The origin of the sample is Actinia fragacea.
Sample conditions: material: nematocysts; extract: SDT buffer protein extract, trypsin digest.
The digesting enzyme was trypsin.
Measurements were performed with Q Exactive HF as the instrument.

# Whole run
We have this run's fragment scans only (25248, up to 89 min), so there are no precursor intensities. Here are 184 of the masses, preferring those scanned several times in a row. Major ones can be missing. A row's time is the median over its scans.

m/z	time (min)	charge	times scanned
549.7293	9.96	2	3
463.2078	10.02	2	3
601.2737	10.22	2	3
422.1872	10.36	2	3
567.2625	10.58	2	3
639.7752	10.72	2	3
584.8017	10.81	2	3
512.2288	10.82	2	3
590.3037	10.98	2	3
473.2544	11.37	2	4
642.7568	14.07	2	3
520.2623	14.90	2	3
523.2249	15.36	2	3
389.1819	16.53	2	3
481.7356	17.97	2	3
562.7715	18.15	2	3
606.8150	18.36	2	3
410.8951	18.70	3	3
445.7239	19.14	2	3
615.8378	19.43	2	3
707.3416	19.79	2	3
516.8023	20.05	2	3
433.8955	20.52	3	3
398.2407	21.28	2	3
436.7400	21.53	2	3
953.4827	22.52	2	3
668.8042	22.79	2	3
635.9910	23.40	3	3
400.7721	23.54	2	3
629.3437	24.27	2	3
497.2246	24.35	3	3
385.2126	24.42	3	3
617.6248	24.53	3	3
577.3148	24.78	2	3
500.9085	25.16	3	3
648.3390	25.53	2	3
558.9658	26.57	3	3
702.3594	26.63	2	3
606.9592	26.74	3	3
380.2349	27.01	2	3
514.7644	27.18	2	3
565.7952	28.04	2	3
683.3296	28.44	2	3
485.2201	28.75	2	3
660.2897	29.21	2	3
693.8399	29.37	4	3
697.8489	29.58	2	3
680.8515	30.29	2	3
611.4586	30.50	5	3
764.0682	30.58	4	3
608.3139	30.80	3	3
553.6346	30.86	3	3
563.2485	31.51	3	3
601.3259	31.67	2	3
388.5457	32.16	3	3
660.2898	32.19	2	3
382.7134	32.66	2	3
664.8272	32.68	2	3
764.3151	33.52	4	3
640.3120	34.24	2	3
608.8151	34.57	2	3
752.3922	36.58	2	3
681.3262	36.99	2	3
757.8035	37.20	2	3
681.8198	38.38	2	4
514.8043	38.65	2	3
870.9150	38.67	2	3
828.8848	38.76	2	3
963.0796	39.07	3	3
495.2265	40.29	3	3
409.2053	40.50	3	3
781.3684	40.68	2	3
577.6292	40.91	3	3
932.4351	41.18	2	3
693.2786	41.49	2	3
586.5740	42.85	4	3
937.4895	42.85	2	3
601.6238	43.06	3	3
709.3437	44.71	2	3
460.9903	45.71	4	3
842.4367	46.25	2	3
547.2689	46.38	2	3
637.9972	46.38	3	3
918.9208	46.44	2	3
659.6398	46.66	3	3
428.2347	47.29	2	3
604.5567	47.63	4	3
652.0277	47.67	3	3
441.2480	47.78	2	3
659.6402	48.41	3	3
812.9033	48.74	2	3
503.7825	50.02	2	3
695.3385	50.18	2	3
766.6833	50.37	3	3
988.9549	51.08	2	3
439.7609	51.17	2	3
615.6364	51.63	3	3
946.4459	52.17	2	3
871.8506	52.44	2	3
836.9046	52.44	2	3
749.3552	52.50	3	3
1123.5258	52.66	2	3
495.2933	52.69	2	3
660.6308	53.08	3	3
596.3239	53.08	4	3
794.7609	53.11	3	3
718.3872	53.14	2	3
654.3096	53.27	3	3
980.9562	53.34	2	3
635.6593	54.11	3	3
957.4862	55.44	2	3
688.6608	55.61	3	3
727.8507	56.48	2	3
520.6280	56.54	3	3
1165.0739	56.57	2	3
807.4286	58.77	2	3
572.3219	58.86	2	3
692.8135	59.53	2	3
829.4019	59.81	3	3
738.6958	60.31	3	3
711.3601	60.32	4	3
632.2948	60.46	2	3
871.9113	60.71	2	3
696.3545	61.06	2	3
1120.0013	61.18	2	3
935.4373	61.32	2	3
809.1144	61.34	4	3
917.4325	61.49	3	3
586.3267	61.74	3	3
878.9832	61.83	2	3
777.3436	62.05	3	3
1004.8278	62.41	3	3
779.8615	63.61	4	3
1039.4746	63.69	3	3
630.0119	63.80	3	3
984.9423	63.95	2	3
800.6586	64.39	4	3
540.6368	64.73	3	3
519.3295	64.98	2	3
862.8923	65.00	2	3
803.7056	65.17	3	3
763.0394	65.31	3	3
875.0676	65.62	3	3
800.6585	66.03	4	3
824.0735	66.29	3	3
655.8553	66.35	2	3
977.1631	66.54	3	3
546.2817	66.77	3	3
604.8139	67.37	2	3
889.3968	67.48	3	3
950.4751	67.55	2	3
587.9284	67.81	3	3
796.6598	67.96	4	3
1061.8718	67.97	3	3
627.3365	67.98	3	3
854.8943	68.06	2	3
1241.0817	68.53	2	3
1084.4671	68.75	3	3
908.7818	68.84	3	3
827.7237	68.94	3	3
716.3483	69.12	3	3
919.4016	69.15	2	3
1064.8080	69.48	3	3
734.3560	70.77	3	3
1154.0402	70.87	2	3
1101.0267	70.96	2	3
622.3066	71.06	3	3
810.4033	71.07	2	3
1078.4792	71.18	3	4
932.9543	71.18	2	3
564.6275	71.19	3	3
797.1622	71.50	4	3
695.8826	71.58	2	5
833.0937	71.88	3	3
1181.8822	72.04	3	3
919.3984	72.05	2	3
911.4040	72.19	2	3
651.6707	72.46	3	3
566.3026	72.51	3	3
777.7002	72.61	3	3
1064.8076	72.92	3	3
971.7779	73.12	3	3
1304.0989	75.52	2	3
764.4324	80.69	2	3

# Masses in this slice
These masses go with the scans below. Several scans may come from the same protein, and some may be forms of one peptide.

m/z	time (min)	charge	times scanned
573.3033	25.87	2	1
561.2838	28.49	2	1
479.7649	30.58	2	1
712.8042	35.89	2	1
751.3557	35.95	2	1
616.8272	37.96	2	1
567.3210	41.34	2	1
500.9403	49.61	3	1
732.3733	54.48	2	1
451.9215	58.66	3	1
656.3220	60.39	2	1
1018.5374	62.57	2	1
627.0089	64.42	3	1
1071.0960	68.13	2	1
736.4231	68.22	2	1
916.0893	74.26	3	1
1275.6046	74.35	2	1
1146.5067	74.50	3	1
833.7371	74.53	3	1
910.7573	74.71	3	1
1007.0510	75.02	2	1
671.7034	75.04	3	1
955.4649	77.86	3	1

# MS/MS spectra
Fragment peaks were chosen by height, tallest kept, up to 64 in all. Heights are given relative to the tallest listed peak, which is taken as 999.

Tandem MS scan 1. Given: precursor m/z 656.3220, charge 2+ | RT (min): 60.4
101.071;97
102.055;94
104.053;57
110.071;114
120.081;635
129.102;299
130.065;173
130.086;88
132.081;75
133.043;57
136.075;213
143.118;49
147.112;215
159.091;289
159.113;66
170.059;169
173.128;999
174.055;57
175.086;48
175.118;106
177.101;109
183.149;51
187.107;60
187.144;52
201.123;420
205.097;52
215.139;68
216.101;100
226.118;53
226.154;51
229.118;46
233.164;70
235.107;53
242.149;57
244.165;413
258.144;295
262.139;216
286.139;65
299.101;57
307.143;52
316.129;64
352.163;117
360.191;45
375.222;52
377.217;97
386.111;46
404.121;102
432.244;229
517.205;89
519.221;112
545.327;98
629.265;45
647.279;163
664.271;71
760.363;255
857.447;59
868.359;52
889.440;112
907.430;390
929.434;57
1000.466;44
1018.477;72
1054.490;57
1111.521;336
ID: SLGFFLQC[+57.0215]DPK
Certainty: near certain, 99%
Lower-ranked matches: none
Fragment assignments:
| m/z | ion |
|---|---|
| 147.112 | y1 |
| 244.165 | y2 |
| 519.221 | y4 |
| 647.279 | y5 |
| 760.363 | y6 |
| 907.430 | y7 |
| 1054.490 | y8 |
| 1111.521 | y9 |
| 201.123 | b2 |
| 258.144 | b3 |
| 129.102 | y1-H2O |
| 130.086 | y1-NH3 |
| 226.154 | y2-H2O |
| 629.265 | y5-H2O |
| 173.128 | a2 |
| 177.101 | internal GF-CO |
| 205.097 | internal GF |
| 242.149 | internal LQ |
| 352.163 | internal GFF |
| 404.121 | internal QC[+57.0215]D |
| 517.205 | internal LQC[+57.0215]D |
| 101.071 | immonium Q |
| 120.081 | immonium F |
| 133.043 | immonium C(cam) |

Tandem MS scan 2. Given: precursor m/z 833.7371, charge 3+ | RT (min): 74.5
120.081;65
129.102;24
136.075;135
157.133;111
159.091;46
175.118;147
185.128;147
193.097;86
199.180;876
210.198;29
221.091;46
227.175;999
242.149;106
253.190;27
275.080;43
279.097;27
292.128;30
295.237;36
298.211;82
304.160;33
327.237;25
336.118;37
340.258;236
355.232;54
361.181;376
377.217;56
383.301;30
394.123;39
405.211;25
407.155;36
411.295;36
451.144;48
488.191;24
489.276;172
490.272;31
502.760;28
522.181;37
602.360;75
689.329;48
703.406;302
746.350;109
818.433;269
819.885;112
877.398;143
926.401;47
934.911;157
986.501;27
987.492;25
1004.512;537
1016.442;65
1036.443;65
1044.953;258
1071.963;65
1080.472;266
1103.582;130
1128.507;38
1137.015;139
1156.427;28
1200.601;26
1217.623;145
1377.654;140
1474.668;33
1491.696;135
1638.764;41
ID: LLLAGYDDFNC[+57.0215]NVWDTLKGER
Certainty: near certain, 99%
Lower-ranked matches: none
Fragment assignments:
| m/z | ion |
|---|---|
| 175.118 | y1 |
| 304.160 | y2 |
| 361.181 | y3 |
| 489.276 | y4 |
| 602.360 | y5 |
| 703.406 | y6 |
| 818.433 | y7 |
| 1004.512 | y8 |
| 502.760 | y8(2+) |
| 1103.582 | y9 |
| 1217.623 | y10 |
| 1377.654 | y11 |
| 689.329 | y11(2+) |
| 1491.696 | y12 |
| 746.350 | y12(2+) |
| 1638.764 | y13 |
| 819.885 | y13(2+) |
| 877.398 | y14(2+) |
| 934.911 | y15(2+) |
| 1016.442 | y16(2+) |
| 1044.953 | y17(2+) |
| 1080.472 | y18(2+) |
| 1137.015 | y19(2+) |
| 227.175 | b2 |
| 340.258 | b3 |
| 411.295 | b4 |
| 986.501 | y8-H2O |
| 987.492 | y8-NH3 |
| 1200.601 | y10-NH3 |
| 1474.668 | y12-NH3 |
| 926.401 | y15-NH3(2+) |
| 1036.443 | y17-NH3(2+) |
| 1071.963 | y18-NH3(2+) |
| 1128.507 | y19-NH3(2+) |
| 199.180 | a2 |
| 383.301 | a4 |
| 157.133 | internal LA-CO |
| 185.128 | internal LA |
| 193.097 | internal GY-CO |
| 221.091 | internal GY |
| 242.149 | internal LAG |
| 275.080 | internal NC[+57.0215] |
| 279.097 | internal YD |
| 292.128 | internal AGY |
| 298.211 | internal LLA |
| 336.118 | internal GYD |
| 355.232 | internal LLAG |
| 394.123 | internal YDD |
| 405.211 | internal LAGY |
| 407.155 | internal AGYD |
| 451.144 | internal GYDD |
| 488.191 | internal NC[+57.0215]NV |
| 120.081 | immonium F |
| 136.075 | immonium Y |
| 159.091 | immonium W |

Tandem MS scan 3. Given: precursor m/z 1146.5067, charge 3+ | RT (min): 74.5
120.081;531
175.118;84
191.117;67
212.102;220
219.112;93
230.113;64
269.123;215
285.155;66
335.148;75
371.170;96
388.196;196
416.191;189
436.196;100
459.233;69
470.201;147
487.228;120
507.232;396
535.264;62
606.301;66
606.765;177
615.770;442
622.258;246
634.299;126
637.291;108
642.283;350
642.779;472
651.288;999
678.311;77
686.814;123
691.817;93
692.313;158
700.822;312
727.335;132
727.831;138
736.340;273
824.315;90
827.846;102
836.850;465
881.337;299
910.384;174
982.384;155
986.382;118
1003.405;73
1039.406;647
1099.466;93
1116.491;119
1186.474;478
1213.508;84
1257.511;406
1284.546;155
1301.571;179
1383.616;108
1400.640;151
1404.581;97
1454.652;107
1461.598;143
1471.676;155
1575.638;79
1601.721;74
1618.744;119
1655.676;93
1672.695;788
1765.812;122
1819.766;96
ID: QTFTGHESDINAVAFFPNGFAFGTGSDDATC[+57.0215]R
Certainty: near certain, 99%
Lower-ranked matches: none
Fragment assignments:
| m/z | ion |
|---|---|
| 175.118 | y1 |
| 335.148 | y2 |
| 436.196 | y3 |
| 507.232 | y4 |
| 622.258 | y5 |
| 824.315 | y7 |
| 881.337 | y8 |
| 982.384 | y9 |
| 1039.406 | y10 |
| 1186.474 | y11 |
| 1257.511 | y12 |
| 1404.581 | y13 |
| 1461.598 | y14 |
| 1575.638 | y15 |
| 1672.695 | y16 |
| 836.850 | y16(2+) |
| 1819.766 | y17 |
| 910.384 | y17(2+) |
| 230.113 | b2 |
| 1003.405 | b9 |
| 1116.491 | b10 |
| 615.770 | b11(2+) |
| 1301.571 | b12 |
| 651.288 | b12(2+) |
| 1400.640 | b13 |
| 700.822 | b13(2+) |
| 1471.676 | b14 |
| 736.340 | b14(2+) |
| 1618.744 | b15 |
| 1765.812 | b16 |
| 1655.676 | y16-NH3 |
| 827.846 | y16-H2O(2+) |
| 212.102 | b2-H2O |
| 986.382 | b9-NH3 |
| 1099.466 | b10-NH3 |
| 1213.508 | b11-NH3 |
| 606.765 | b11-H2O(2+) |
| 1284.546 | b12-NH3 |
| 642.283 | b12-H2O(2+) |
| 642.779 | b12-NH3(2+) |
| 691.817 | b13-H2O(2+) |
| 692.313 | b13-NH3(2+) |
| 1454.652 | b14-NH3 |
| 727.335 | b14-H2O(2+) |
| 727.831 | b14-NH3(2+) |
| 1601.721 | b15-NH3 |
| 191.117 | internal AF-CO |
| 219.112 | internal AF |
| 269.123 | internal PNG |
| 285.155 | internal NAV |
| 416.191 | internal FPNG |
| 487.228 | internal PNGFA |
| 634.299 | internal PNGFAF |
| 120.081 | immonium F |

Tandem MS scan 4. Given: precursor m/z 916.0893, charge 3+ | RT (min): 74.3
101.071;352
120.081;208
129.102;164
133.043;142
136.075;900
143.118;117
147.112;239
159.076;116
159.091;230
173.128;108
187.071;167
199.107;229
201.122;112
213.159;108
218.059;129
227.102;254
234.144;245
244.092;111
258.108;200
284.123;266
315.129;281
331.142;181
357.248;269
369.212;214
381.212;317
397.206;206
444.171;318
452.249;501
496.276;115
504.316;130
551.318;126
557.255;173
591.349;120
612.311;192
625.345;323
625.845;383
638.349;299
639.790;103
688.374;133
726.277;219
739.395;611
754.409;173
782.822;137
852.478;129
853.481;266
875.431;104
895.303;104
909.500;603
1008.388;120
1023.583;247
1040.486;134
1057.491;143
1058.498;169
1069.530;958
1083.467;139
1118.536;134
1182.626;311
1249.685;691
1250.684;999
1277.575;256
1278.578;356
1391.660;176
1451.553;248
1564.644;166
ID: ADQELMM[+15.9949]YSHDNIIC[+57.0215]GITSVAFSK
Certainty: toss-up, 50%
Lower-ranked matches: ADQELM[+15.9949]MYSHDNIIC[+57.0215]GITSVAFSK [toss-up, 45%]
Fragment assignments (top candidate):
| m/z | ion |
|---|---|
| 147.112 | y1 |
| 234.144 | y2 |
| 381.212 | y3 |
| 452.249 | y4 |
| 551.318 | y5 |
| 638.349 | y6 |
| 739.395 | y7 |
| 852.478 | y8 |
| 909.500 | y9 |
| 1069.530 | y10 |
| 187.071 | b2 |
| 315.129 | b3 |
| 444.171 | b4 |
| 557.255 | b5 |
| 1451.553 | b12 |
| 726.277 | b12(2+) |
| 1564.644 | b13 |
| 782.822 | b13(2+) |
| 129.102 | y1-H2O |
| 159.076 | a2 |
| 218.059 | internal C[+57.0215]G |
| 244.092 | internal DQ |
| 258.108 | internal QE |
| 331.142 | internal IC[+57.0215]G |
| 101.071 | immonium Q |
| 120.081 | immonium F |
| 133.043 | immonium C(cam) |
| 136.075 | immonium Y |

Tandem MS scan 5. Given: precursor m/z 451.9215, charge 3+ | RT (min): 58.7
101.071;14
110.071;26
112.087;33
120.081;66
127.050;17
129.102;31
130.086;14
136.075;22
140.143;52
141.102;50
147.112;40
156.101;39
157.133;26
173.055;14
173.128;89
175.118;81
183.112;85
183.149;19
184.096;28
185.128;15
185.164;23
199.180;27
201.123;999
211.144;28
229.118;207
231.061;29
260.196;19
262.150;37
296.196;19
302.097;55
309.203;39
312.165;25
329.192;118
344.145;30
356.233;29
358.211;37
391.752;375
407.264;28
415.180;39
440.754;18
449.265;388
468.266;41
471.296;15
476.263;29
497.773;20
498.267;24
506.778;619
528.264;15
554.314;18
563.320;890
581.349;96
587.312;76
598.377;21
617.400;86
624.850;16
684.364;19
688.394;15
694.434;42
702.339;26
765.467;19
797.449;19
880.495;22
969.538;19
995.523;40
ID: DLIDDALLRPGR
Certainty: near certain, 99%
Lower-ranked matches: none
Fragment assignments:
| m/z | ion |
|---|---|
| 175.118 | y1 |
| 329.192 | y3 |
| 598.377 | y5 |
| 356.233 | y6(2+) |
| 391.752 | y7(2+) |
| 449.265 | y8(2+) |
| 506.778 | y9(2+) |
| 563.320 | y10(2+) |
| 229.118 | b2 |
| 312.165 | y3-NH3 |
| 468.266 | y4-NH3 |
| 581.349 | y5-NH3 |
| 694.434 | y6-NH3 |
| 765.467 | y7-NH3 |
| 880.495 | y8-NH3 |
| 440.754 | y8-NH3(2+) |
| 995.523 | y9-NH3 |
| 497.773 | y9-H2O(2+) |
| 498.267 | y9-NH3(2+) |
| 554.314 | y10-H2O(2+) |
| 201.123 | a2 |
| 157.133 | internal AL-CO |
| 185.128 | internal AL |
| 231.061 | internal DD |
| 302.097 | internal DDA |
| 344.145 | internal IDD |
| 415.180 | internal IDDA |
| 112.087 | immonium R-NH3 |

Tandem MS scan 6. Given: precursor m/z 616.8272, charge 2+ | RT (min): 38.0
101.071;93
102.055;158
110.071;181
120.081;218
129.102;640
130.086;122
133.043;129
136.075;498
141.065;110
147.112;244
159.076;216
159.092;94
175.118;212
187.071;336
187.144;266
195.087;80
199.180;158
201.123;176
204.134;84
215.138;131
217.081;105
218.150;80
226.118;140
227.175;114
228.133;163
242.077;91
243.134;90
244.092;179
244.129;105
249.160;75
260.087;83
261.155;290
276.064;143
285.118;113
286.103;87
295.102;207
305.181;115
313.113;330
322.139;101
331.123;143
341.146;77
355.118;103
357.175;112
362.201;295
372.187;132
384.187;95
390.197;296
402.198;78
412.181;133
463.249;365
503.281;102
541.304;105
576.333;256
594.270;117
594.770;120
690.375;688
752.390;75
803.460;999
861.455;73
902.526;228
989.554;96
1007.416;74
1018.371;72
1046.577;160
ID: ADGSVLNLTGSAK
Certainty: near certain, 99%
Lower-ranked matches: none
Fragment assignments:
| m/z | ion |
|---|---|
| 147.112 | y1 |
| 218.150 | y2 |
| 305.181 | y3 |
| 362.201 | y4 |
| 463.249 | y5 |
| 576.333 | y6 |
| 690.375 | y7 |
| 803.460 | y8 |
| 902.526 | y9 |
| 989.554 | y10 |
| 1046.577 | y11 |
| 187.071 | b2 |
| 244.092 | b3 |
| 331.123 | b4 |
| 129.102 | y1-H2O |
| 130.086 | y1-NH3 |
| 201.123 | y2-NH3 |
| 313.113 | b4-H2O |
| 412.181 | b5-H2O |
| 752.390 | b8-H2O |
| 159.076 | a2 |
| 187.144 | internal LT-CO |
| 215.138 | internal LT |
| 226.118 | internal GSV-H2O |
| 228.133 | internal LN |
| 242.077 | internal DGS-H2O |
| 244.129 | internal GSV |
| 260.087 | internal DGS |

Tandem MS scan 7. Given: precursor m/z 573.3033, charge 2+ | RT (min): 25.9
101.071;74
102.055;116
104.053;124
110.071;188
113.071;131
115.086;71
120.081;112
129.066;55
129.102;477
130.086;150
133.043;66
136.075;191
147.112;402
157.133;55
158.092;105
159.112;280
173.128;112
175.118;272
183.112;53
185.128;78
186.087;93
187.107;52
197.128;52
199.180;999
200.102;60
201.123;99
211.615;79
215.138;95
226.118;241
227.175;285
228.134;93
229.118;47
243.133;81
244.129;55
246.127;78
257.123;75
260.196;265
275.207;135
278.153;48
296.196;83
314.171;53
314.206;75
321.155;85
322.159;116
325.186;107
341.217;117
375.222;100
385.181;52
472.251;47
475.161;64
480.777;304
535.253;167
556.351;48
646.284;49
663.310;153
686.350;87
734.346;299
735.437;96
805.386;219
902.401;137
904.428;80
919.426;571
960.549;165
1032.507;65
ID: IINAAQC[+57.0215]DLK
Certainty: near certain, 99%
Lower-ranked matches: none
Fragment assignments:
| m/z | ion |
|---|---|
| 147.112 | y1 |
| 260.196 | y2 |
| 375.222 | y3 |
| 535.253 | y4 |
| 663.310 | y5 |
| 734.346 | y6 |
| 805.386 | y7 |
| 919.426 | y8 |
| 1032.507 | y9 |
| 227.175 | b2 |
| 341.217 | b3 |
| 129.102 | y1-H2O |
| 130.086 | y1-NH3 |
| 646.284 | y5-NH3 |
| 902.401 | y8-NH3 |
| 199.180 | a2 |
| 158.092 | internal NA-CO |
| 186.087 | internal NA |
| 200.102 | internal AQ |
| 201.123 | internal DL-CO |
| 228.134 | internal IN |
| 229.118 | internal DL |
| 257.123 | internal NAA |
| 385.181 | internal NAAQ |
| 475.161 | internal AQC[+57.0215]D |
| 101.071 | immonium Q |
| 133.043 | immonium C(cam) |

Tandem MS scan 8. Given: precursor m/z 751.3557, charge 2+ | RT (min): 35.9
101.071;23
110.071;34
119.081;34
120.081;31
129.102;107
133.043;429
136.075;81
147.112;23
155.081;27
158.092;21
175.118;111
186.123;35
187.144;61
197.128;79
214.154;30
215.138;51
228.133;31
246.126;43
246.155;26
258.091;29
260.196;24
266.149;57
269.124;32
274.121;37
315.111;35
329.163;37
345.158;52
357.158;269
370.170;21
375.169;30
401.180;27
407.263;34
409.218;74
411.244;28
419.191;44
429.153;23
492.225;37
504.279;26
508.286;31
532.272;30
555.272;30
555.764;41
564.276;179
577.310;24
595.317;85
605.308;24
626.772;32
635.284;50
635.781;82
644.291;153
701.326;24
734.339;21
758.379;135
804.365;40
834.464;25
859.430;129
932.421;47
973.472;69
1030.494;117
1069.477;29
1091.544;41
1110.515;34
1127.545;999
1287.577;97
ID: LTC[+57.0215]PGNTYSVYAR
Certainty: near certain, 99%
Lower-ranked matches: none
Fragment assignments:
| m/z | ion |
|---|---|
| 175.118 | y1 |
| 246.155 | y2 |
| 409.218 | y3 |
| 508.286 | y4 |
| 595.317 | y5 |
| 758.379 | y6 |
| 859.430 | y7 |
| 973.472 | y8 |
| 1030.494 | y9 |
| 1127.545 | y10 |
| 564.276 | y10(2+) |
| 1287.577 | y11 |
| 644.291 | y11(2+) |
| 215.138 | b2 |
| 375.169 | b3 |
| 158.092 | y1-NH3 |
| 577.310 | y5-H2O |
| 1110.515 | y10-NH3 |
| 555.272 | y10-H2O(2+) |
| 555.764 | y10-NH3(2+) |
| 635.284 | y11-H2O(2+) |
| 635.781 | y11-NH3(2+) |
| 197.128 | b2-H2O |
| 357.158 | b3-H2O |
| 187.144 | a2 |
| 155.081 | internal PG |
| 258.091 | internal C[+57.0215]P |
| 269.124 | internal PGN |
| 315.111 | internal C[+57.0215]PG |
| 370.170 | internal PGNT |
| 429.153 | internal C[+57.0215]PGN |
| 133.043 | immonium C(cam) |
| 136.075 | immonium Y |

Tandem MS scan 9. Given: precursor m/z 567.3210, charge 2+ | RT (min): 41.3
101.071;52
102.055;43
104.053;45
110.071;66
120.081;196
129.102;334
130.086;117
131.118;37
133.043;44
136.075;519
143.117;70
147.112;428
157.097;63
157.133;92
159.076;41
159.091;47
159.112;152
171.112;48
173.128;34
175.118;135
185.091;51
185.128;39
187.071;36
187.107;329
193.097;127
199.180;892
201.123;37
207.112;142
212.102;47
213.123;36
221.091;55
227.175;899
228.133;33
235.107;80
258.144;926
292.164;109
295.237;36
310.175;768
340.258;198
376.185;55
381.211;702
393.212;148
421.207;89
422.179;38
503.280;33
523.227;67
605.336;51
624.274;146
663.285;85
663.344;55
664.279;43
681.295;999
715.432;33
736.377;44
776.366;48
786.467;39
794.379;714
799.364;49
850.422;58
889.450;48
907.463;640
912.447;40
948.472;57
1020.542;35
ID: LIIIGTTSC[+57.0215]R
Certainty: near certain, 99%
Lower-ranked matches: none
Fragment assignments:
| m/z | ion |
|---|---|
| 175.118 | y1 |
| 422.179 | y3 |
| 523.227 | y4 |
| 624.274 | y5 |
| 681.295 | y6 |
| 794.379 | y7 |
| 907.463 | y8 |
| 1020.542 | y9 |
| 227.175 | b2 |
| 340.258 | b3 |
| 663.285 | y6-H2O |
| 776.366 | y7-H2O |
| 889.450 | y8-H2O |
| 199.180 | a2 |
| 143.117 | internal IG-CO |
| 159.076 | internal GT |
| 171.112 | internal IG |
| 133.043 | immonium C(cam) |

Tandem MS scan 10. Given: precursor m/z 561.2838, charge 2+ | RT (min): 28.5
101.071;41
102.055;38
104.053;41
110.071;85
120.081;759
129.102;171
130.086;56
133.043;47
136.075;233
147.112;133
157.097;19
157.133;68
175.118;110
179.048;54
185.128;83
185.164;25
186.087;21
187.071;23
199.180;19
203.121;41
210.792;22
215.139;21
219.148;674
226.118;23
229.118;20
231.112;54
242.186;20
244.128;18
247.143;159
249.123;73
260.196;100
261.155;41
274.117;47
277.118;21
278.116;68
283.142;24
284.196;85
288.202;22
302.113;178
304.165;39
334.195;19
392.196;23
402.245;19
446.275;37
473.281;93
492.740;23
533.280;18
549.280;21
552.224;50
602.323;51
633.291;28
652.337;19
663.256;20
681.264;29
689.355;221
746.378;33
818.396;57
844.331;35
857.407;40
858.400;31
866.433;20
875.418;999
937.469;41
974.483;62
ID: FVGESEANIR
Certainty: near certain, 99%
Lower-ranked matches: none
Fragment assignments:
| m/z | ion |
|---|---|
| 175.118 | y1 |
| 288.202 | y2 |
| 402.245 | y3 |
| 473.281 | y4 |
| 602.323 | y5 |
| 689.355 | y6 |
| 818.396 | y7 |
| 875.418 | y8 |
| 974.483 | y9 |
| 247.143 | b2 |
| 304.165 | b3 |
| 857.407 | y8-H2O |
| 858.400 | y8-NH3 |
| 219.148 | a2 |
| 129.102 | internal VG-CO |
| 157.097 | internal VG |
| 186.087 | internal AN |
| 187.071 | internal GE |
| 102.055 | immonium E |
| 120.081 | immonium F |

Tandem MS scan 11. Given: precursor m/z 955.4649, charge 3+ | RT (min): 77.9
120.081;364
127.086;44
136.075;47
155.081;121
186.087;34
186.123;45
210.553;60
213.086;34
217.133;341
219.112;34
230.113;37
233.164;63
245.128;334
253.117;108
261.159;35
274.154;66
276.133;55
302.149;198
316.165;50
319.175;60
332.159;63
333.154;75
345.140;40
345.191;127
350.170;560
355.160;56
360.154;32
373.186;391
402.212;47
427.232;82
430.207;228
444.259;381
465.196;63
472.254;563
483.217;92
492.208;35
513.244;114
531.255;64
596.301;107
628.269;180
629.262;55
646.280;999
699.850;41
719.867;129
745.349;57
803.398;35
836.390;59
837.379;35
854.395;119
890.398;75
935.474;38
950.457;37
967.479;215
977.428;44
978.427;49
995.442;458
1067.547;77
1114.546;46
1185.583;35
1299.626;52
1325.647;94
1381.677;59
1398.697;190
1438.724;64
ID: GPFAVPEQQLGSNIFANVPGFQTDPFS
Certainty: very likely, 90%
Lower-ranked matches: none
Fragment assignments:
| m/z | ion |
|---|---|
| 253.117 | y2 |
| 350.170 | y3 |
| 465.196 | y4 |
| 995.442 | y9 |
| 155.081 | b2 |
| 302.149 | b3 |
| 373.186 | b4 |
| 472.254 | b5 |
| 1067.547 | b10 |
| 1325.647 | b13 |
| 1438.724 | b14 |
| 332.159 | y3-H2O |
| 977.428 | y9-H2O |
| 127.086 | a2 |
| 274.154 | a3 |
| 345.191 | a4 |
| 444.259 | a5 |
| 316.165 | internal PFA |
| 333.154 | internal FAN |
| 345.140 | internal QTD |
| 355.160 | internal PEQ |
| 360.154 | internal DPF |
| 427.232 | internal QQLG |
| 430.207 | internal PGFQ |
| 483.217 | internal PEQQ |
| 492.208 | internal FQTD |
| 531.255 | internal PGFQT |
| 596.301 | internal PEQQL |
| 646.280 | internal PGFQTD |
| 120.081 | immonium F |
| 978.427 | y9-H2O+i |

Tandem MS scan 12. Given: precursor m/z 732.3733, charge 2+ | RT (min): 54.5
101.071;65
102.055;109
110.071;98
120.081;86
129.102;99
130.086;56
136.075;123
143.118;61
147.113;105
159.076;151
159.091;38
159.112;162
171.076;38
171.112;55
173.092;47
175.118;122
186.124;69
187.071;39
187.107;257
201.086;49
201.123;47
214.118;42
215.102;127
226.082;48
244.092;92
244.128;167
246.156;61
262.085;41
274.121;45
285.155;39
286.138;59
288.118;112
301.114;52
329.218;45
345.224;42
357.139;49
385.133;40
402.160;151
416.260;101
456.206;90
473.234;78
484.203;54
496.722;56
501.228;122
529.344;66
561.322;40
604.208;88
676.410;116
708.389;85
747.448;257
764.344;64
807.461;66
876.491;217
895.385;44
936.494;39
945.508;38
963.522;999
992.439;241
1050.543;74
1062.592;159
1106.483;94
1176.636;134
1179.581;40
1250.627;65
ID: TGENVSEAFIAVAR
Certainty: very likely, 90%
Lower-ranked matches: none
Fragment assignments:
| m/z | ion |
|---|---|
| 175.118 | y1 |
| 246.156 | y2 |
| 345.224 | y3 |
| 416.260 | y4 |
| 529.344 | y5 |
| 676.410 | y6 |
| 747.448 | y7 |
| 876.491 | y8 |
| 963.522 | y9 |
| 1062.592 | y10 |
| 1176.636 | y11 |
| 159.076 | b2 |
| 288.118 | b3 |
| 402.160 | b4 |
| 501.228 | b5 |
| 945.508 | y9-H2O |
| 385.133 | b4-NH3 |
| 484.203 | b5-NH3 |
| 473.234 | a5 |
| 143.118 | internal AV-CO |
| 159.112 | internal VS-CO |
| 171.112 | internal AV |
| 173.092 | internal EA-CO |
| 186.124 | internal NV-CO |
| 187.071 | internal GE |
| 187.107 | internal VS |
| 201.086 | internal EA |
| 214.118 | internal NV |
| 226.082 | internal EN-H2O |
| 244.092 | internal EN |
| 301.114 | internal GEN |
| 102.055 | immonium E |
| 120.081 | immonium F |

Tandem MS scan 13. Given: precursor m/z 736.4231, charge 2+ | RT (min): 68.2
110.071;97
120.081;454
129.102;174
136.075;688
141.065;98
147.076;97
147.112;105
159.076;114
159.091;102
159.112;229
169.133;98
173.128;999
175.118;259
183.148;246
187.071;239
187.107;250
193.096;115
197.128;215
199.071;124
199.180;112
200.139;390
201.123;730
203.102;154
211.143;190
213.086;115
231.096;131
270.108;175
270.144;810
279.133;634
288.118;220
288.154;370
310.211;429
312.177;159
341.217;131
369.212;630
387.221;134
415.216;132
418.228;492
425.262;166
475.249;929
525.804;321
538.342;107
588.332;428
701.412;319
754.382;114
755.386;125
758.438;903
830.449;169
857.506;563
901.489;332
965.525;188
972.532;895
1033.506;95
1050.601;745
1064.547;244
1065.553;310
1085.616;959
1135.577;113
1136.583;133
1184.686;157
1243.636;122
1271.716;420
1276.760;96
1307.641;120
ID: SLSVIDVGLLGPSSK
Certainty: near certain, 99%
Lower-ranked matches: none
Fragment assignments:
| m/z | ion |
|---|---|
| 147.112 | y1 |
| 418.228 | y4 |
| 475.249 | y5 |
| 588.332 | y6 |
| 701.412 | y7 |
| 758.438 | y8 |
| 857.506 | y9 |
| 972.532 | y10 |
| 1085.616 | y11 |
| 1184.686 | y12 |
| 1271.716 | y13 |
| 201.123 | b2 |
| 288.154 | b3 |
| 387.221 | b4 |
| 129.102 | y1-H2O |
| 270.144 | b3-H2O |
| 369.212 | b4-H2O |
| 173.128 | a2 |
| 159.112 | internal SV-CO |
| 187.107 | internal SV |
| 341.217 | internal GLLG |
| 415.216 | internal SVID |

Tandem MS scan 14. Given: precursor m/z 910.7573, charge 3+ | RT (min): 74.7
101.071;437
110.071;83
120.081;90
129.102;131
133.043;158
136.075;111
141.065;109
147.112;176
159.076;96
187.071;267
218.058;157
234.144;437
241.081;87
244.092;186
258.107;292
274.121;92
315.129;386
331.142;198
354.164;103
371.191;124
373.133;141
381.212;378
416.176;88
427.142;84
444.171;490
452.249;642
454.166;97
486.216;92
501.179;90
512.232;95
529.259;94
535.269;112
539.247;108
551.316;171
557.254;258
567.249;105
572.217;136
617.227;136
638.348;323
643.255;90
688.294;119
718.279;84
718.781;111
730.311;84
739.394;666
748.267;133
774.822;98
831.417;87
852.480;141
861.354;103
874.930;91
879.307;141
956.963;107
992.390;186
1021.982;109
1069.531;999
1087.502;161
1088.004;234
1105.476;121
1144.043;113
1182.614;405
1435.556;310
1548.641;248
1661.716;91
ID: ADQELMMYSHDNIIC[+57.0215]GITSVAFSK
Certainty: near certain, 99%
Lower-ranked matches: none
Fragment assignments:
| m/z | ion |
|---|---|
| 147.112 | y1 |
| 234.144 | y2 |
| 381.212 | y3 |
| 452.249 | y4 |
| 551.316 | y5 |
| 638.348 | y6 |
| 739.394 | y7 |
| 852.480 | y8 |
| 1069.531 | y10 |
| 535.269 | y10(2+) |
| 1182.614 | y11 |
| 831.417 | y15(2+) |
| 874.930 | y16(2+) |
| 1021.982 | y18(2+) |
| 1087.502 | y19(2+) |
| 1144.043 | y20(2+) |
| 187.071 | b2 |
| 315.129 | b3 |
| 444.171 | b4 |
| 557.254 | b5 |
| 688.294 | b6 |
| 1435.556 | b12 |
| 718.279 | b12(2+) |
| 1548.641 | b13 |
| 774.822 | b13(2+) |
| 1661.716 | b14 |
| 129.102 | y1-H2O |
| 427.142 | b4-NH3 |
| 539.247 | b5-H2O |
| 159.076 | a2 |
| 416.176 | a4 |
| 529.259 | a5 |
| 218.058 | internal C[+57.0215]G |
| 244.092 | internal DQ |
| 258.107 | internal QE |
| 274.121 | internal IC[+57.0215] |
| 331.142 | internal IC[+57.0215]G |
| 371.191 | internal QEL |
| 373.133 | internal DQE |
| 454.166 | internal SHDN |
| 486.216 | internal DQEL |
| 101.071 | immonium Q |
| 110.071 | immonium H |
| 120.081 | immonium F |
| 133.043 | immonium C(cam) |
| 136.075 | immonium Y |
| 718.781 | b12(2+)+i |
| 1088.004 | y19(2+)+i |

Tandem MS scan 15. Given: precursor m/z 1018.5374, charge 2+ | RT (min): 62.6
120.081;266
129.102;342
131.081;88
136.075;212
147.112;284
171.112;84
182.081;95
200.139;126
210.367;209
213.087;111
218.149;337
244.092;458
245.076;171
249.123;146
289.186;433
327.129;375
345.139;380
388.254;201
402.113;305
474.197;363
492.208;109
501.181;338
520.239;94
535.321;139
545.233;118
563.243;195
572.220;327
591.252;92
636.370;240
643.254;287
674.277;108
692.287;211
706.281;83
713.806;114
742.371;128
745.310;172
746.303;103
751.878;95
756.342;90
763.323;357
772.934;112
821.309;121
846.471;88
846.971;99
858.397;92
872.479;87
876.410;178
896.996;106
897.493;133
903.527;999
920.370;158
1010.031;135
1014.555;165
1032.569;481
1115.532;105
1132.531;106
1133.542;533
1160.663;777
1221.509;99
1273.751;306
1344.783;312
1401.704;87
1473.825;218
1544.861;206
ID: DQTFAEAIKEPGITFVAAK
Certainty: near certain, 99%
Lower-ranked matches: none
Fragment assignments:
| m/z | ion |
|---|---|
| 147.112 | y1 |
| 218.149 | y2 |
| 289.186 | y3 |
| 388.254 | y4 |
| 535.321 | y5 |
| 636.370 | y6 |
| 903.527 | y9 |
| 1032.569 | y10 |
| 1160.663 | y11 |
| 1273.751 | y12 |
| 1344.783 | y13 |
| 1473.825 | y14 |
| 1544.861 | y15 |
| 772.934 | y15(2+) |
| 846.471 | y16(2+) |
| 896.996 | y17(2+) |
| 244.092 | b2 |
| 345.139 | b3 |
| 492.208 | b4 |
| 563.243 | b5 |
| 692.287 | b6 |
| 763.323 | b7 |
| 876.410 | b8 |
| 1133.542 | b10 |
| 129.102 | y1-H2O |
| 200.139 | y2-H2O |
| 1014.555 | y10-H2O |
| 327.129 | b3-H2O |
| 474.197 | b4-H2O |
| 545.233 | b5-H2O |
| 674.277 | b6-H2O |
| 745.310 | b7-H2O |
| 746.303 | b7-NH3 |
| 858.397 | b8-H2O |
| 1115.532 | b10-H2O |
| 742.371 | b14-H2O(2+) |
| 1010.031 | precursor-NH3(2+) |
| 171.112 | internal GI |
| 249.123 | internal TF |
| 120.081 | immonium F |
| 846.971 | y16(2+)+i |
| 897.493 | y17(2+)+i |

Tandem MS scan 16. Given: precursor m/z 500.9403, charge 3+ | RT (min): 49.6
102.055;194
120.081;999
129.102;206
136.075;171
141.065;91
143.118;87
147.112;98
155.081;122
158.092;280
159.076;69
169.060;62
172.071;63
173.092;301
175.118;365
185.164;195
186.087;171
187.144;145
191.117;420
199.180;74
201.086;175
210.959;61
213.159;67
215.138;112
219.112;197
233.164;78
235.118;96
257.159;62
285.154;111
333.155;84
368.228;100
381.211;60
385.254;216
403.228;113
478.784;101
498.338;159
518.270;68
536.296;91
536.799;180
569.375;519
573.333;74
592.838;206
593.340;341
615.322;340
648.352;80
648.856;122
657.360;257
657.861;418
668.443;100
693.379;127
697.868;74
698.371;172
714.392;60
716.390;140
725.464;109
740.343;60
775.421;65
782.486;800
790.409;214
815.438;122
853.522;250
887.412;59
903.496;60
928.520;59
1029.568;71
ID: AEGTITLTVPHFSK
Certainty: near certain, 99%
Lower-ranked matches: none
Fragment assignments:
| m/z | ion |
|---|---|
| 147.112 | y1 |
| 381.211 | y3 |
| 518.270 | y4 |
| 615.322 | y5 |
| 714.392 | y6 |
| 815.438 | y7 |
| 928.520 | y8 |
| 1029.568 | y9 |
| 201.086 | b2 |
| 129.102 | y1-H2O |
| 173.092 | a2 |
| 102.055 | immonium E |
| 120.081 | immonium F |
Further peaks fit a co-eluting peptide: FAGGVAIPLR [z=2] - y1 175.118, b2 219.112, b4 333.155, y3 385.254, y4 498.338, y5 569.375, y6 668.443, y7 725.464, y8 782.486, y9 853.522

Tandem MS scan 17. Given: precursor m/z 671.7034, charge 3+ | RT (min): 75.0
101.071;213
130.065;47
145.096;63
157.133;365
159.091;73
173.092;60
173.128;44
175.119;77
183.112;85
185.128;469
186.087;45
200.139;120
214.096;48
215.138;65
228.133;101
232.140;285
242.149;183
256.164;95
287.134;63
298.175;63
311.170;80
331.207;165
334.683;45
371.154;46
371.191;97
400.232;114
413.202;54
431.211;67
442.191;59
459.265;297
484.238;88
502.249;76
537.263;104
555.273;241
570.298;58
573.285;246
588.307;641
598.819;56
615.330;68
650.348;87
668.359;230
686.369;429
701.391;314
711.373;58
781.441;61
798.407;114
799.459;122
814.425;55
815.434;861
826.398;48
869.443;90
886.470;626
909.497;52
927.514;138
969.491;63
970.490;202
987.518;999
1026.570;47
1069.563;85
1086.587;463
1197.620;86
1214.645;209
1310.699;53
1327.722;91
ID: IAADTTLLQVTANLEQVGR
Certainty: near certain, 99%
Lower-ranked matches: none
Fragment assignments:
| m/z | ion |
|---|---|
| 175.119 | y1 |
| 232.140 | y2 |
| 331.207 | y3 |
| 459.265 | y4 |
| 588.307 | y5 |
| 701.391 | y6 |
| 815.434 | y7 |
| 886.470 | y8 |
| 987.518 | y9 |
| 1086.587 | y10 |
| 1214.645 | y11 |
| 1327.722 | y12 |
| 185.128 | b2 |
| 256.164 | b3 |
| 371.191 | b4 |
| 573.285 | b6 |
| 686.369 | b7 |
| 799.459 | b8 |
| 927.514 | b9 |
| 1026.570 | b10 |
| 570.298 | y5-H2O |
| 798.407 | y7-NH3 |
| 869.443 | y8-NH3 |
| 970.490 | y9-NH3 |
| 1069.563 | y10-NH3 |
| 1197.620 | y11-NH3 |
| 598.819 | y11-H2O(2+) |
| 1310.699 | y12-NH3 |
| 555.273 | b6-H2O |
| 668.359 | b7-H2O |
| 781.441 | b8-H2O |
| 909.497 | b9-H2O |
| 157.133 | a2 |
| 145.096 | internal TA-CO |
| 173.092 | internal TA |
| 186.087 | internal AN |
| 200.139 | internal QV-CO |
| 215.138 | internal TL |
| 228.133 | internal QV |
| 242.149 | internal LQ |
| 287.134 | internal TAN |
| 431.211 | internal DTTL |
| 101.071 | immonium Q |

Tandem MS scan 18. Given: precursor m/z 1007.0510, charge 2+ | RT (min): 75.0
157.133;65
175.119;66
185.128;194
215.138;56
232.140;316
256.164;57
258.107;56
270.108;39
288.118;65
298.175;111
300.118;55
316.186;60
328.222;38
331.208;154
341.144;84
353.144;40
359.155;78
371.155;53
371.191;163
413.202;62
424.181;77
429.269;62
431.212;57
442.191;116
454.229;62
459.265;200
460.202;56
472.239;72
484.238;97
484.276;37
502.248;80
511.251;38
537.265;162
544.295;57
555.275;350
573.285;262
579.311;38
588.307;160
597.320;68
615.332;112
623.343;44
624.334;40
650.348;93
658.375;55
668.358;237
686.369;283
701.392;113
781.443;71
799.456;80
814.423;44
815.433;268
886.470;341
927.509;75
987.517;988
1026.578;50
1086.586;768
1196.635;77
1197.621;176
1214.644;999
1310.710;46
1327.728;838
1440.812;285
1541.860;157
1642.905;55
Same neutral mass as scan 17, at another charge and at about the same time. Shared peaks include that scan's y5, y6, y7, y8, y9, y10, y11 and y12.
ID: IAADTTLLQVTANLEQVGR
Certainty: near certain, 99%
Lower-ranked matches: none
Fragment assignments:
| m/z | ion |
|---|---|
| 175.119 | y1 |
| 232.140 | y2 |
| 331.208 | y3 |
| 459.265 | y4 |
| 588.307 | y5 |
| 701.392 | y6 |
| 815.433 | y7 |
| 886.470 | y8 |
| 987.517 | y9 |
| 1086.586 | y10 |
| 1214.644 | y11 |
| 1327.728 | y12 |
| 1440.812 | y13 |
| 1541.860 | y14 |
| 1642.905 | y15 |
| 185.128 | b2 |
| 256.164 | b3 |
| 371.191 | b4 |
| 472.239 | b5 |
| 573.285 | b6 |
| 686.369 | b7 |
| 799.456 | b8 |
| 927.509 | b9 |
| 1026.578 | b10 |
| 1196.635 | y11-H2O |
| 1197.621 | y11-NH3 |
| 1310.710 | y12-NH3 |
| 454.229 | b5-H2O |
| 555.275 | b6-H2O |
| 668.358 | b7-H2O |
| 781.443 | b8-H2O |
| 157.133 | a2 |
| 658.375 | a7 |
| 215.138 | internal TL |
| 258.107 | internal EQ |
| 270.108 | internal ADT-H2O |
| 288.118 | internal ADT |
| 298.175 | internal TTL-H2O |
| 316.186 | internal TTL |
| 328.222 | internal TLL |
| 359.155 | internal AADT |
| 429.269 | internal TTLL |
| 431.212 | internal DTTL |

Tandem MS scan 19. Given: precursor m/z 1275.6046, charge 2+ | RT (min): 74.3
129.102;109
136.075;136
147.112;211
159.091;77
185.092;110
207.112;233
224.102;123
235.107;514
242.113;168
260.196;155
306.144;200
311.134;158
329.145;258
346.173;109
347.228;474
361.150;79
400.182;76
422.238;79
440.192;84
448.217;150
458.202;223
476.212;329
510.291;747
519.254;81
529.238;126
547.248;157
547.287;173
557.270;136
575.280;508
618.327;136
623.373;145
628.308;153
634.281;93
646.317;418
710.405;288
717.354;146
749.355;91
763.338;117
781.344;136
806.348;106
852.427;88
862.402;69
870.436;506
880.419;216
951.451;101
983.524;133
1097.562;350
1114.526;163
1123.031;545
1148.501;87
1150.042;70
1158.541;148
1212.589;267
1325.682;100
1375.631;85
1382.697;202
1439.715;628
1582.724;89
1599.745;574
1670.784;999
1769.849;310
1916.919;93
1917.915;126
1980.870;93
ID: AYAPSGSFVAC[+57.0215]GGLDNIC[+57.0215]SIYSLK
Certainty: near certain, 99%
Lower-ranked matches: none
Fragment assignments:
| m/z | ion |
|---|---|
| 147.112 | y1 |
| 260.196 | y2 |
| 347.228 | y3 |
| 510.291 | y4 |
| 623.373 | y5 |
| 710.405 | y6 |
| 870.436 | y7 |
| 983.524 | y8 |
| 1097.562 | y9 |
| 1212.589 | y10 |
| 1325.682 | y11 |
| 1382.697 | y12 |
| 1439.715 | y13 |
| 1599.745 | y14 |
| 1670.784 | y15 |
| 1769.849 | y16 |
| 1916.919 | y17 |
| 1123.031 | y21(2+) |
| 1158.541 | y22(2+) |
| 235.107 | b2 |
| 306.144 | b3 |
| 547.248 | b6 |
| 634.281 | b7 |
| 781.344 | b8 |
| 880.419 | b9 |
| 951.451 | b10 |
| 129.102 | y1-H2O |
| 852.427 | y7-H2O |
| 1582.724 | y14-NH3 |
| 1114.526 | y21-NH3(2+) |
| 1150.042 | y22-NH3(2+) |
| 529.238 | b6-H2O |
| 763.338 | b8-H2O |
| 862.402 | b9-H2O |
| 207.112 | a2 |
| 519.254 | a6 |
| 185.092 | internal PS |
| 224.102 | internal PSG-H2O |
| 242.113 | internal PSG |
| 329.145 | internal PSGS |
| 361.150 | internal IC[+57.0215]S |
| 400.182 | internal GLDN |
| 476.212 | internal PSGSF |
| 575.280 | internal PSGSFV |
| 136.075 | immonium Y |
| 1917.915 | y17+i |

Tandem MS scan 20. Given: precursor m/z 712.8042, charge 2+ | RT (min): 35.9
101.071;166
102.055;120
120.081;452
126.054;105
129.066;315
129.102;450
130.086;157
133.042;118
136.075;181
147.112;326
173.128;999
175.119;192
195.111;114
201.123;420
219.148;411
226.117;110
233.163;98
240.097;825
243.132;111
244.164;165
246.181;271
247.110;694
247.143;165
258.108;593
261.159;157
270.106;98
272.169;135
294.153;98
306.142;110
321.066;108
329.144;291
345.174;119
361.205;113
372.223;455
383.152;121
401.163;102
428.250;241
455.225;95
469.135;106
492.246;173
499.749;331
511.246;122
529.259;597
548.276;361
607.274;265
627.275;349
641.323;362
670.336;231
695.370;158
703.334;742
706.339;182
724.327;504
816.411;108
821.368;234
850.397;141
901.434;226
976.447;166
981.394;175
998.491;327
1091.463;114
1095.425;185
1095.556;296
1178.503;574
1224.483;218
ID: SLENC[+57.0215]DVDMDVK
Certainty: near certain, 99%
Lower-ranked matches: none
Fragment assignments:
| m/z | ion |
|---|---|
| 147.112 | y1 |
| 246.181 | y2 |
| 361.205 | y3 |
| 492.246 | y4 |
| 607.274 | y5 |
| 706.339 | y6 |
| 821.368 | y7 |
| 981.394 | y8 |
| 1224.483 | y10 |
| 201.123 | b2 |
| 129.102 | y1-H2O |
| 130.086 | y1-NH3 |
| 173.128 | a2 |
| 102.055 | immonium E |
| 133.042 | immonium C(cam) |

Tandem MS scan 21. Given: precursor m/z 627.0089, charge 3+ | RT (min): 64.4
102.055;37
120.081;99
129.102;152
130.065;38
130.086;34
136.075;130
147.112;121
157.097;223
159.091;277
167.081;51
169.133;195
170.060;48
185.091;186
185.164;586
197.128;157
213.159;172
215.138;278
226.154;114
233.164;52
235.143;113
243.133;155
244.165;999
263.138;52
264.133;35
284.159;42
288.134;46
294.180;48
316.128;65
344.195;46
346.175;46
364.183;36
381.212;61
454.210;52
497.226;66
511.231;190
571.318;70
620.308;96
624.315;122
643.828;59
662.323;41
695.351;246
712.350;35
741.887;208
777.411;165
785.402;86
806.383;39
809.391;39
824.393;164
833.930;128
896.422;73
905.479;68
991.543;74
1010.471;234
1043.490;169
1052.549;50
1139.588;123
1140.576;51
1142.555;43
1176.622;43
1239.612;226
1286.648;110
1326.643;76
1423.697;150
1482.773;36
ID: LVPSPVFSFYLNRDPK
Certainty: near certain, 99%
Lower-ranked matches: none
Fragment assignments:
| m/z | ion |
|---|---|
| 147.112 | y1 |
| 244.165 | y2 |
| 905.479 | y7 |
| 1052.549 | y8 |
| 1139.588 | y9 |
| 1286.648 | y10 |
| 643.828 | y10(2+) |
| 1482.773 | y12 |
| 741.887 | y12(2+) |
| 785.402 | y13(2+) |
| 833.930 | y14(2+) |
| 213.159 | b2 |
| 129.102 | y1-H2O |
| 130.086 | y1-NH3 |
| 226.154 | y2-H2O |
| 185.164 | a2 |
| 284.159 | internal VPS |
| 344.195 | internal PVF |
| 381.212 | internal VPSP |
| 120.081 | immonium F |
| 136.075 | immonium Y |

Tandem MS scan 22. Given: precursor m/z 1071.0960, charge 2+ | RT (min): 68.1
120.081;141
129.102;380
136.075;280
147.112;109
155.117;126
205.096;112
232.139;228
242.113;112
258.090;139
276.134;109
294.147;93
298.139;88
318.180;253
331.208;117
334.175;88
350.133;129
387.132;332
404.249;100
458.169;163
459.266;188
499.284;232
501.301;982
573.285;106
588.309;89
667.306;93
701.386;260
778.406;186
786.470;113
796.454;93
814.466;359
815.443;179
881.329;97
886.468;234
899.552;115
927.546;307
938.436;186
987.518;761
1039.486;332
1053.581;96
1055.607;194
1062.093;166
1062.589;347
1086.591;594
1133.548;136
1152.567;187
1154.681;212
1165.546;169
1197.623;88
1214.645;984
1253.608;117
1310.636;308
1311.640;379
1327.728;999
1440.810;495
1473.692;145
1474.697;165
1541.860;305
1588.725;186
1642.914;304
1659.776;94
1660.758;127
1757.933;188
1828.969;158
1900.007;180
Against scan 17, this peptide measures about 128.09 Da heavier. The peaks in common include scan 17's y4, y5, y7, y8, y9, y10, y11 and y12. Shifted by that mass: that scan's b4 to 499.284 (b5 here), b6 to 701.386 (b7 here), b7 to 814.466 (b8 here), b8 to 927.546 (b9 here), b9 to 1055.607 (b10 here).
ID: KIAADTTLLQVTANLEQVGR
Certainty: near certain, 99%
Lower-ranked matches: none
Fragment assignments:
| m/z | ion |
|---|---|
| 232.139 | y2 |
| 331.208 | y3 |
| 459.266 | y4 |
| 588.309 | y5 |
| 815.443 | y7 |
| 886.468 | y8 |
| 987.518 | y9 |
| 1086.591 | y10 |
| 1214.645 | y11 |
| 1327.728 | y12 |
| 1541.860 | y14 |
| 1642.914 | y15 |
| 1757.933 | y16 |
| 1828.969 | y17 |
| 1900.007 | y18 |
| 499.284 | b5 |
| 701.386 | b7 |
| 814.466 | b8 |
| 927.546 | b9 |
| 1055.607 | b10 |
| 1154.681 | b11 |
| 1440.810 | b14 |
| 1197.623 | y11-NH3 |
| 796.454 | b8-H2O |
| 786.470 | a8 |
| 899.552 | a9 |
| 1062.093 | precursor-H2O(2+) |
| 1062.589 | precursor-NH3(2+) |
Further peaks fit a co-eluting peptide: FGIYADYGTLTC[+57.0215]GGYPGSIK [z=2] - y1 147.112, b2 205.096, b3 318.180, y4 404.249, y5 501.301, b6 667.306, y8 778.406, y9 938.436, y10 1039.486, y11 1152.567, y12 1253.608, y13 1310.636, y14 1473.692, y15 1588.725

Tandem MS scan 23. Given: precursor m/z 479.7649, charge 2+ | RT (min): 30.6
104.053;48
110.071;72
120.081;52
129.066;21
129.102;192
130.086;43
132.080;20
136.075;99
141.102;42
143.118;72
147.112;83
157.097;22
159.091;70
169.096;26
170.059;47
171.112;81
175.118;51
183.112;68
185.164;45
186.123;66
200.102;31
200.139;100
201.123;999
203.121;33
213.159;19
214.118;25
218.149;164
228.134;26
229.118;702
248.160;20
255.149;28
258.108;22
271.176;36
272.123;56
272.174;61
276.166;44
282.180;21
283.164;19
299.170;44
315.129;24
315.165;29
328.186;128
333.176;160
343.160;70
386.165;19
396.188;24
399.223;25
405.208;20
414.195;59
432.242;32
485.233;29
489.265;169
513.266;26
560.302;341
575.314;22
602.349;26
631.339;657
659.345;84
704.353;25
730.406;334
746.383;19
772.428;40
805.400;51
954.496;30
ID: DLVAAGVDAK
Certainty: near certain, 99%
Lower-ranked matches: none
Fragment assignments:
| m/z | ion |
|---|---|
| 147.112 | y1 |
| 218.149 | y2 |
| 333.176 | y3 |
| 432.242 | y4 |
| 489.265 | y5 |
| 560.302 | y6 |
| 631.339 | y7 |
| 730.406 | y8 |
| 229.118 | b2 |
| 328.186 | b3 |
| 399.223 | b4 |
| 129.102 | y1-H2O |
| 130.086 | y1-NH3 |
| 200.139 | y2-H2O |
| 315.165 | y3-H2O |
| 201.123 | a2 |
| 129.066 | internal AG |
| 143.118 | internal VA-CO |
| 157.097 | internal GV |
| 171.112 | internal VA |
| 185.164 | internal LV-CO |
| 200.102 | internal AAG |
| 213.159 | internal LV |
| 228.134 | internal AGV |
| 272.123 | internal GVD |
| 299.170 | internal VAAG |
| 343.160 | internal AGVD |
Further peaks fit a co-eluting peptide: NVIPSKDDIKTEAVETR [z=4] - y1 175.118, b2 214.118, y2 276.166, y3 405.208, y5 575.314, y6 704.353, y7 805.400

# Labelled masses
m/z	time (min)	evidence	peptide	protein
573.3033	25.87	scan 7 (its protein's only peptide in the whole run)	IINAAQC[+57.0215]DLK	Solute carrier family 15 member 1-like (A0A6P8H2H6) (rests on one peptide)
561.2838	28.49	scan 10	FVGESEANIR	Vesicle-fusing ATPase (A0A6P8IX45)
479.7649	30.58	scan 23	DLVAAGVDAK	Uncharacterized protein LOC116290550 (A0A6P8HLB7)
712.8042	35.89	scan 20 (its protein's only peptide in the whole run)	SLENC[+57.0215]DVDMDVK	Proline-serine-threonine phosphatase-interacting protein 2-like (A0A6P8IJN9) (rests on one peptide)
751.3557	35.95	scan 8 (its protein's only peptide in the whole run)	LTC[+57.0215]PGNTYSVYAR	Elastase-1-like (A0A6P8I2Y9) (rests on one peptide)
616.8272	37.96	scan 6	ADGSVLNLTGSAK	Vesicle-fusing ATPase (A0A6P8IX45)
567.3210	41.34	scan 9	LIIIGTTSC[+57.0215]R	Vesicle-fusing ATPase (A0A6P8IX45)
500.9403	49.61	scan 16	AEGTITLTVPHFSK	Ubiquitin carboxyl-terminal hydrolase 7-like (A0A6P8IMX9)
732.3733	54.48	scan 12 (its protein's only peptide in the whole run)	TGENVSEAFIAVAR	Ras-related protein Rab-1 (A0A6P8IG64) (rests on one peptide)
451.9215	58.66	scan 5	DLIDDALLRPGR	Vesicle-fusing ATPase (A0A6P8IX45)
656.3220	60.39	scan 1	SLGFFLQC[+57.0215]DPK	Ubiquitin carboxyl-terminal hydrolase 7-like (A0A6P8IMX9)
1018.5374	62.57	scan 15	DQTFAEAIKEPGITFVAAK	Lysosomal aspartic protease-like (A0A6P8H8V3)
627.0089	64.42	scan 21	LVPSPVFSFYLNRDPK	Lysosomal aspartic protease-like (A0A6P8H8V3)
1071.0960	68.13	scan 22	KIAADTTLLQVTANLEQVGR	Guanine nucleotide-binding protein subunit beta-1 (A0A6P8I946)
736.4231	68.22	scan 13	SLSVIDVGLLGPSSK	Vesicle-fusing ATPase (A0A6P8IX45)
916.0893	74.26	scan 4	ADQELMM[+15.9949]YSHDNIIC[+57.0215]GITSVAFSK (site uncertain)	Guanine nucleotide-binding protein subunit beta-1 (A0A6P8I946)
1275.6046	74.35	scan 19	AYAPSGSFVAC[+57.0215]GGLDNIC[+57.0215]SIYSLK	Guanine nucleotide-binding protein subunit beta-1 (A0A6P8I946)
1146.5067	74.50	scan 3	QTFTGHESDINAVAFFPNGFAFGTGSDDATC[+57.0215]R	Guanine nucleotide-binding protein subunit beta-1 (A0A6P8I946)
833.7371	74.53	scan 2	LLLAGYDDFNC[+57.0215]NVWDTLKGER	Guanine nucleotide-binding protein subunit beta-1 (A0A6P8I946)
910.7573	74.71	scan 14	ADQELMMYSHDNIIC[+57.0215]GITSVAFSK	Guanine nucleotide-binding protein subunit beta-1 (A0A6P8I946)
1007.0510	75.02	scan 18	IAADTTLLQVTANLEQVGR	Guanine nucleotide-binding protein subunit beta-1 (A0A6P8I946)
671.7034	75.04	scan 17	IAADTTLLQVTANLEQVGR	Guanine nucleotide-binding protein subunit beta-1 (A0A6P8I946)
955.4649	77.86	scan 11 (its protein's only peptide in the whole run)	GPFAVPEQQLGSNIFANVPGFQTDPFS	Arrestin domain-containing protein A-like isoform X1 (A0A6P8HT67) (rests on one peptide)

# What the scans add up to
- Scans 1 and 16: 2 peptides of Ubiquitin carboxyl-terminal hydrolase 7-like (LOC116302692, A0A6P8IMX9, Actinia tenebrosa). These scans cover residues 48-61 and 96-106 of its 161 residues.
- Scans 2, 3, 4, 14, 17, 18, 19 and 22: 6 peptides of Guanine nucleotide-binding protein subunit beta-1 (LOC116297525, A0A6P8I946, Actinia tenebrosa). These scans cover residues 23-42, 104-127, 220-251, 257-280 and 284-304 of its 340 residues.
- Scans 5, 6, 9, 10 and 13: 5 peptides of Vesicle-fusing ATPase (LOC116306047, A0A6P8IX45, Actinia tenebrosa). These scans cover residues 151-165, 186-198, 292-301, 376-387 and 639-648 of its 740 residues.
- Scans 15 and 21: 2 peptides of Lysosomal aspartic protease-like (LOC116286470, A0A6P8H8V3, Actinia tenebrosa). These scans cover residues 157-175 and 204-219 of its 390 residues.